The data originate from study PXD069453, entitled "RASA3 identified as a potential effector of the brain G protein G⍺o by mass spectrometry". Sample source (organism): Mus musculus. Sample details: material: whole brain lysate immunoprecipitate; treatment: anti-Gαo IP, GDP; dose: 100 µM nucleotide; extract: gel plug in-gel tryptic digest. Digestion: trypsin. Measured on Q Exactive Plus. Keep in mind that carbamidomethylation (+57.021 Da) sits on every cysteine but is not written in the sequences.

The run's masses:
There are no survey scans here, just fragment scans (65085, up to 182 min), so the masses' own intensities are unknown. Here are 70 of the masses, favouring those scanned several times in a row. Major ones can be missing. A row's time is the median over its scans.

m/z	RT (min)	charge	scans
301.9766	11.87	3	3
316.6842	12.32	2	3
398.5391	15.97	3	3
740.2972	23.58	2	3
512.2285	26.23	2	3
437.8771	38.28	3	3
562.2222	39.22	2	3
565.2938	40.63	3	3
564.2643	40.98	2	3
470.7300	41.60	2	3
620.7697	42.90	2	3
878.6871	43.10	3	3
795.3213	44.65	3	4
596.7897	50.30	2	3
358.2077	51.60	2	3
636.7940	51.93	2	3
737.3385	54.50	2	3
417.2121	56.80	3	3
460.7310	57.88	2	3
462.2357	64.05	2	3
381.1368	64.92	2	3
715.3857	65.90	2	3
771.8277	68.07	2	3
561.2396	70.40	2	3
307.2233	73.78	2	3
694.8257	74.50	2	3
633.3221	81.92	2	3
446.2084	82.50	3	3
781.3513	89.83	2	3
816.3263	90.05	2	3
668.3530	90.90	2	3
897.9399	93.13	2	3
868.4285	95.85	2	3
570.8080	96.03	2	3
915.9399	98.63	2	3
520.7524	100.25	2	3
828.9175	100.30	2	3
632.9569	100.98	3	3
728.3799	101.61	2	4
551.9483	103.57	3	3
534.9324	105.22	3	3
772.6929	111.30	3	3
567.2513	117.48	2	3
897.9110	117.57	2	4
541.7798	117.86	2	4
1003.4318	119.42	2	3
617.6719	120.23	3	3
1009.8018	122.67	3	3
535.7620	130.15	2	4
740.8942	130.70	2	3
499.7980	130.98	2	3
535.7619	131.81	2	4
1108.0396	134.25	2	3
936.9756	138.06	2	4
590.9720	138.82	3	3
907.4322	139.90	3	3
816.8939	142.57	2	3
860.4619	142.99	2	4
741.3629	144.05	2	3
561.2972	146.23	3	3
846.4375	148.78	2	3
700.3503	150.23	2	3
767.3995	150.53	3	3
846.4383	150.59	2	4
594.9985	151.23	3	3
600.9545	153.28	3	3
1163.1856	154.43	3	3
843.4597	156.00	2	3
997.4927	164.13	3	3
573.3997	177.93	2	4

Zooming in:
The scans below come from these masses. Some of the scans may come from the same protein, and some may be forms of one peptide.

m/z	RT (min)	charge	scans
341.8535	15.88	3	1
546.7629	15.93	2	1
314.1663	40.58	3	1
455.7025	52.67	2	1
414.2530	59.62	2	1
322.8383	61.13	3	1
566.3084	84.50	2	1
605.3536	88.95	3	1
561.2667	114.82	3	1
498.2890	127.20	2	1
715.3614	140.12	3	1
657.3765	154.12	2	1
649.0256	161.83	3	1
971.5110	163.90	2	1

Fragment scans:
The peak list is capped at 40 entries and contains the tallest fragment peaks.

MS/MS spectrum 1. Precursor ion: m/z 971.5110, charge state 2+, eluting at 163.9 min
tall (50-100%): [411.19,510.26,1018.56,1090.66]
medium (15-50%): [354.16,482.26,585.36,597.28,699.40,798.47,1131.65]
Marked peaks: 354.16 b3, 411.19 b4, 482.26 a5, 510.26 b5, 585.36 y5, 597.28 b6, 699.40 y6, 798.47 y7, 1018.56 y9, 1131.65 y10
ID: (-17.03)-QELGVSDVLGYVNPDLLK
Conf.: high

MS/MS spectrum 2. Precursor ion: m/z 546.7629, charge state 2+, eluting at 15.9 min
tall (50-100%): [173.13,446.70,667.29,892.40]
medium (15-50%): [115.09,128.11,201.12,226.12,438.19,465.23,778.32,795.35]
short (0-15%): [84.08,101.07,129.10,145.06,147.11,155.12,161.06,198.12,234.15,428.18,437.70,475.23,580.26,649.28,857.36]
Marked peaks: 84.08 imm K-NH3, 101.07 imm Q, 129.10 y1-H2O, 147.11 y1, 173.13 a2, 198.12 int(PQ-CO), 201.12 b2, 226.12 int(PQ), 234.15 y2, 428.18 int(PQSD), 437.70 y9-H2O^2, 438.19 y9-NH3^2, 446.70 y9^2, 465.23 y5, 580.26 y6, 649.28 y7-H2O, 667.29 y7, 778.32 y8-NH3, 795.35 y8, 892.40 y9
ID: VTPQSDGSSSK
Conf.: high

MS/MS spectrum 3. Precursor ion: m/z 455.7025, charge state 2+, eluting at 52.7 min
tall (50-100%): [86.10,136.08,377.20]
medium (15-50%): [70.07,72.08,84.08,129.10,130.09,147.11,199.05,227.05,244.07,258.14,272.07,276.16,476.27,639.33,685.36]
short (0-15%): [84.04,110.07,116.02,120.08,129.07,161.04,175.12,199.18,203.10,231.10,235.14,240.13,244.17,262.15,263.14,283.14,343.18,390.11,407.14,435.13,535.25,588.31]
Marked peaks: 72.08 imm V, 84.04 imm E-H2O, 84.08 imm K-NH3, 129.10 y1-H2O, 130.09 y1-NH3, 136.08 imm Y, 147.11 y1, 203.10 int(TE-CO), 231.10 int(TE), 235.14 int(YV-CO), 244.07 a2, 258.14 y2-H2O, 263.14 int(YV), 272.07 b2, 276.16 y2, 377.20 y3, 407.14 a3, 435.13 b3, 476.27 y4, 639.33 y5
ID: CQ(-17.03)YVTEK
Conf.: fairly high

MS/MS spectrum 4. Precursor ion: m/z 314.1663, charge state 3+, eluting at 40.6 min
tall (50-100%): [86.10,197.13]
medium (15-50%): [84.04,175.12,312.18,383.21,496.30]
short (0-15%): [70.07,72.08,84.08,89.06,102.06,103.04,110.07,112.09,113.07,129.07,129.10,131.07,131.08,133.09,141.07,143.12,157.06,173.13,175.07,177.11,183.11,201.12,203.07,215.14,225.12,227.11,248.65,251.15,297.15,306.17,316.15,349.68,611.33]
Marked peaks: 84.04 imm E-H2O, 86.10 imm L/I, 102.06 a1, 110.07 imm H, 112.09 imm R-NH3, 173.13 int(LS-CO), 175.07 int(SD-CO), 175.12 y1, 183.11 int(LS-H2O), 201.12 int(LS), 203.07 int(SD), 215.14 a2, 225.12 b2-H2O, 248.65 y4^2, 306.17 y5^2, 312.18 y2, 316.15 int(LSD), 349.68 y6^2, 383.21 y3, 496.30 y4, 611.33 y5
ID: ELSDIAHR
Conf.: high

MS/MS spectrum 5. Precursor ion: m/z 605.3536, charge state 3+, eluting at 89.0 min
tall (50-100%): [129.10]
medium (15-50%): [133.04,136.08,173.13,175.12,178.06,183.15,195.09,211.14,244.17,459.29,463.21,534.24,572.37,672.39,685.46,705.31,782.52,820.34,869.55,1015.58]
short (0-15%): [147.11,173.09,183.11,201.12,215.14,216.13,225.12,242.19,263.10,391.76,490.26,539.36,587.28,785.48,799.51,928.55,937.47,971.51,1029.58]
Marked peaks: 129.10 y1-H2O, 133.04 imm C(cam), 147.11 y1, 242.19 b2, 244.17 y2, 391.76 y7^2, 459.29 y4, 539.36 int(PIISK), 572.37 y5, 672.39 b6, 685.46 y6, 782.52 y7, 785.48 b7, 869.55 y8, 1029.58 y9
ID: IKELTSICSPIISKPK
Conf.: high

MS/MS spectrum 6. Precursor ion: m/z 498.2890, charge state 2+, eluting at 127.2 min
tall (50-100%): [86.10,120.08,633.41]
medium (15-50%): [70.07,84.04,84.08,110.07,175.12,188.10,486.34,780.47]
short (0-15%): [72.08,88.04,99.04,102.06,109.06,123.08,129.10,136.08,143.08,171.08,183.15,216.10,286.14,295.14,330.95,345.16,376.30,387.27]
Marked peaks: 72.08 imm V, 86.10 imm L/I, 120.08 imm F, 175.12 y1, 188.10 a2, 216.10 b2, 295.14 int(FF), 345.16 b3-H2O, 387.27 y3, 486.34 y4, 633.41 y5, 780.47 y6
ID: NTFFVLVR
Conf.: high

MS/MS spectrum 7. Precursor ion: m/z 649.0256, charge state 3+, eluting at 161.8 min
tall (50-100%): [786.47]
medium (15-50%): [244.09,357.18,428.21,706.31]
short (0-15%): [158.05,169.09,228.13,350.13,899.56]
Marked peaks: 228.13 int(NL), 244.09 b2, 357.18 b3, 428.21 b4, 706.31 b6, 786.47 y8, 899.56 y9
ID: (+42.01)-SNLAYDIVQLPTGLTGIK
Conf.: low

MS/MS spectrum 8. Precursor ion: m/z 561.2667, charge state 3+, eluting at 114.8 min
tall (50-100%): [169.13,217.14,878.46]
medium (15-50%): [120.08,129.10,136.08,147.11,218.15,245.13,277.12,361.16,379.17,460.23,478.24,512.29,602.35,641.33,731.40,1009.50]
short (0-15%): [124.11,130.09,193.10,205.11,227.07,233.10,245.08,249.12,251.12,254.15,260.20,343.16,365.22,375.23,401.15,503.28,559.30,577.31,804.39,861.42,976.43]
Marked peaks: 120.08 imm F, 129.10 y1-H2O, 130.09 y1-NH3, 136.08 imm Y, 147.11 y1, 218.15 y2, 227.07 int(ED-H2O), 233.10 b2-H2O, 245.08 int(ED), 249.12 int(EF-CO), 251.12 b2, 277.12 int(EF), 361.16 b3-H2O, 365.22 y3, 379.17 b3, 460.23 b4-H2O, 478.24 b4, 512.29 y4, 559.30 b5-H2O, 577.31 b5, 641.33 y5, 804.39 y6, 861.42 y7, 976.43 y8
ID: (+42.01)-AHQVVEDGYEFFAK
Conf.: fairly high

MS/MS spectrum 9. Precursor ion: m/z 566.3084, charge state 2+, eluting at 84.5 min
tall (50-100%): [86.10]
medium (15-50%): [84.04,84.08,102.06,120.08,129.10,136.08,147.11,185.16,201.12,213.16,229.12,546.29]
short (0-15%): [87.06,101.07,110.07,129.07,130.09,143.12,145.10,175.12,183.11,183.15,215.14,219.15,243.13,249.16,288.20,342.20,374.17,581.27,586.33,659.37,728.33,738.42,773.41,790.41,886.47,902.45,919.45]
Marked peaks: 84.04 imm E-H2O, 84.08 imm K-NH3, 86.10 imm L/I, 102.06 imm E, 129.10 y1-H2O, 130.09 y1-NH3, 147.11 y1, 185.16 a2, 213.16 b2, 215.14 int(LE-CO), 243.13 int(LE), 342.20 b3, 374.17 int(LEM), 546.29 y6, 586.33 b5, 659.37 y7, 790.41 y8, 919.45 y9
ID: VLEMLPGSASK
Conf.: high

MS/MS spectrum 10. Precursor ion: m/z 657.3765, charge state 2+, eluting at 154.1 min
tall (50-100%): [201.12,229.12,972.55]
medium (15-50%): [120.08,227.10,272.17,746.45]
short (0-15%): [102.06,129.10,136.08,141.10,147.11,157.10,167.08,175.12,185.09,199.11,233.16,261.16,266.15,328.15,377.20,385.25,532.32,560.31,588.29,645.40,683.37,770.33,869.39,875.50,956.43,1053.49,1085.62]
Marked peaks: 102.06 imm E, 120.08 imm F, 175.12 y1, 199.11 int(PE-CO), 201.12 a2, 227.10 int(PE), 229.12 b2, 233.16 int(LF-CO), 261.16 int(LF), 272.17 y2, 328.15 int(PET), 385.25 y3, 532.32 y4, 645.40 y5, 746.45 y6, 875.50 y7, 972.55 y8, 1085.62 y9
ID: DIIPETLFIPR
Conf.: high

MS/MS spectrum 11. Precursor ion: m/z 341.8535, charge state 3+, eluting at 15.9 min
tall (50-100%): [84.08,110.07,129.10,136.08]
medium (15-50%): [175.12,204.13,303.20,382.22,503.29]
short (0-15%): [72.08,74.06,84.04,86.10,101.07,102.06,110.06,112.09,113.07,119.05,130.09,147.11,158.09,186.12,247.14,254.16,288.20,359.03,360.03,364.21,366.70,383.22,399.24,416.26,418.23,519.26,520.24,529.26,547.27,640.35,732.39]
Marked peaks: 72.08 imm V, 74.06 y1^2, 84.04 imm E-H2O, 84.08 imm K-NH3, 102.06 imm E, 129.10 y1-H2O, 130.09 y1-NH3, 136.08 imm Y, 147.11 y1, 186.12 y2-H2O, 204.13 y2, 303.20 y3, 366.70 y7^2, 418.23 y4, 529.26 y5-H2O, 547.27 y5, 732.39 y7
ID: YKGKEDVGK
Conf.: high

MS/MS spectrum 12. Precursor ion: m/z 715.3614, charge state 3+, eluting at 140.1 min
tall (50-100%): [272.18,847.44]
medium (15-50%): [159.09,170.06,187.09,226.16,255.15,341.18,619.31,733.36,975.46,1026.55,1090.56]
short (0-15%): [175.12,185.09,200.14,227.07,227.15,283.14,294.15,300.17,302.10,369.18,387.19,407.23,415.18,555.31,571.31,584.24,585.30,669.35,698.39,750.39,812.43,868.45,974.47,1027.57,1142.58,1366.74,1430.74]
Marked peaks: 159.09 imm W, 272.18 a2, 294.15 y2, 300.17 b2, 302.10 int(EDG), 341.18 int(PKD), 407.23 y3, 415.18 int(IEDG), 555.31 y5-CH4SO, 585.30 int(PKDPF), 619.31 y5, 669.35 y6-CH4SO, 698.39 int(PKDPFL), 733.36 y6, 1090.56 y9, 1366.74 y12-CH4SO, 1430.74 y12
ID: WIEDGIPKDPFLNPDLM(+15.99)K
Conf.: fairly high

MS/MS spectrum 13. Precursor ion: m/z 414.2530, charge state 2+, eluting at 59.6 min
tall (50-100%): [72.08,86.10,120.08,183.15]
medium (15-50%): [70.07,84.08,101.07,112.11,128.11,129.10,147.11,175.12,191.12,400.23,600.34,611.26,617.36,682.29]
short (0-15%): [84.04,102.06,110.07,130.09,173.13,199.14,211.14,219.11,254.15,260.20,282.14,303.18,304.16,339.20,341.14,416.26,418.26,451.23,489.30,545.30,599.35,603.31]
Marked peaks: 70.07 a1, 84.04 imm Q-NH3, 84.08 imm K-NH3, 86.10 imm L/I, 101.07 imm Q, 129.10 y1-H2O, 130.09 y1-NH3, 147.11 y1, 183.15 a2, 211.14 b2, 260.20 y2, 339.20 b3, 418.26 y4, 489.30 y5, 599.35 y6-H2O, 600.34 y6-NH3, 617.36 y6
ID: (+26.02)-ALQASALK
Conf.: medium

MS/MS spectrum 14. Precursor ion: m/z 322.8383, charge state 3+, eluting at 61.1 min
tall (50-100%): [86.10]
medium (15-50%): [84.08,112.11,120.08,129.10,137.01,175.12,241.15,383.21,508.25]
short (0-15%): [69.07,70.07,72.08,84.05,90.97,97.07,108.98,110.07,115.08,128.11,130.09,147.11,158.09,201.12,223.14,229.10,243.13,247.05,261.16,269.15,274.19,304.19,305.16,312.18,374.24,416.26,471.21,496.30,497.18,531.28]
Compared with scan 4, the neutral mass is about 26.02 Da heavier. Recurring here: scan 4's y1, y2, y3 and y4.
Marked peaks: 84.05 imm E-H2O, 86.10 imm L/I, 110.07 imm H, 158.09 y1-NH3, 175.12 y1, 241.15 a2, 269.15 b2, 312.18 y2, 383.21 y3, 471.21 b4, 496.30 y4
ID: (+26.02)-ELSDIAHR
Conf.: medium

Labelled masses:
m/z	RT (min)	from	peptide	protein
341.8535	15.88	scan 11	YKGKEDVGK	Rer1
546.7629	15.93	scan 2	VTPQSDGSSSK	Hspa4
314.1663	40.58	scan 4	ELSDIAHR	Aldoa
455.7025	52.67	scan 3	CQ(-17.03)YVTEK	Aldoa (or a close relative)
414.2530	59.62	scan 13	(+26.02)-ALQASALK (uncertain)	Aldoa, if the peptide is right
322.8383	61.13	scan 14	(+26.02)-ELSDIAHR (uncertain)	Aldoa, if the peptide is right
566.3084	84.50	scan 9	VLEMLPGSASK	Rapgef1
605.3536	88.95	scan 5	IKELTSICSPIISKPK	Hspa4
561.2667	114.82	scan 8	(+42.01)-AHQVVEDGYEFFAK	Ppp1ca (or a close relative)
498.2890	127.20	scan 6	NTFFVLVR	Rapgef1
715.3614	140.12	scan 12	WIEDGIPKDPFLNPDLM(+15.99)K	Gng13
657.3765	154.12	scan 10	DIIPETLFIPR	Cdh10
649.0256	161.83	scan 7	(+42.01)-SNLAYDIVQLPTGLTGIK (only a guess)	Hspa4, if the peptide is right
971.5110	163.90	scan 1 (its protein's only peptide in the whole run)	(-17.03)-QELGVSDVLGYVNPDLLK	Tmem127 (rests on one peptide)

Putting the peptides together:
- Scans 2 and 5: 2 peptides of Heat shock 70 kDa protein 4 (Hspa4, Q61316). These scans cover residues 467-477 and 773-788 of its 841 residues. Scan 7 may belong here too.
- Scans 3 and 4: 2 peptides of Fructose-bisphosphate aldolase A (Aldoa, P05064). These scans cover residues 15-22 and 202-208 of its 364 residues. 1 of the peptides could also come from a close relative. Scans 13 and 14 may belong here too.
- Scans 6 and 9: 2 peptides of CRK SH3-binding GNRP (Rapgef1, Q3UHC1). These scans cover residues 136-146 and 904-911 of its 1224 residues.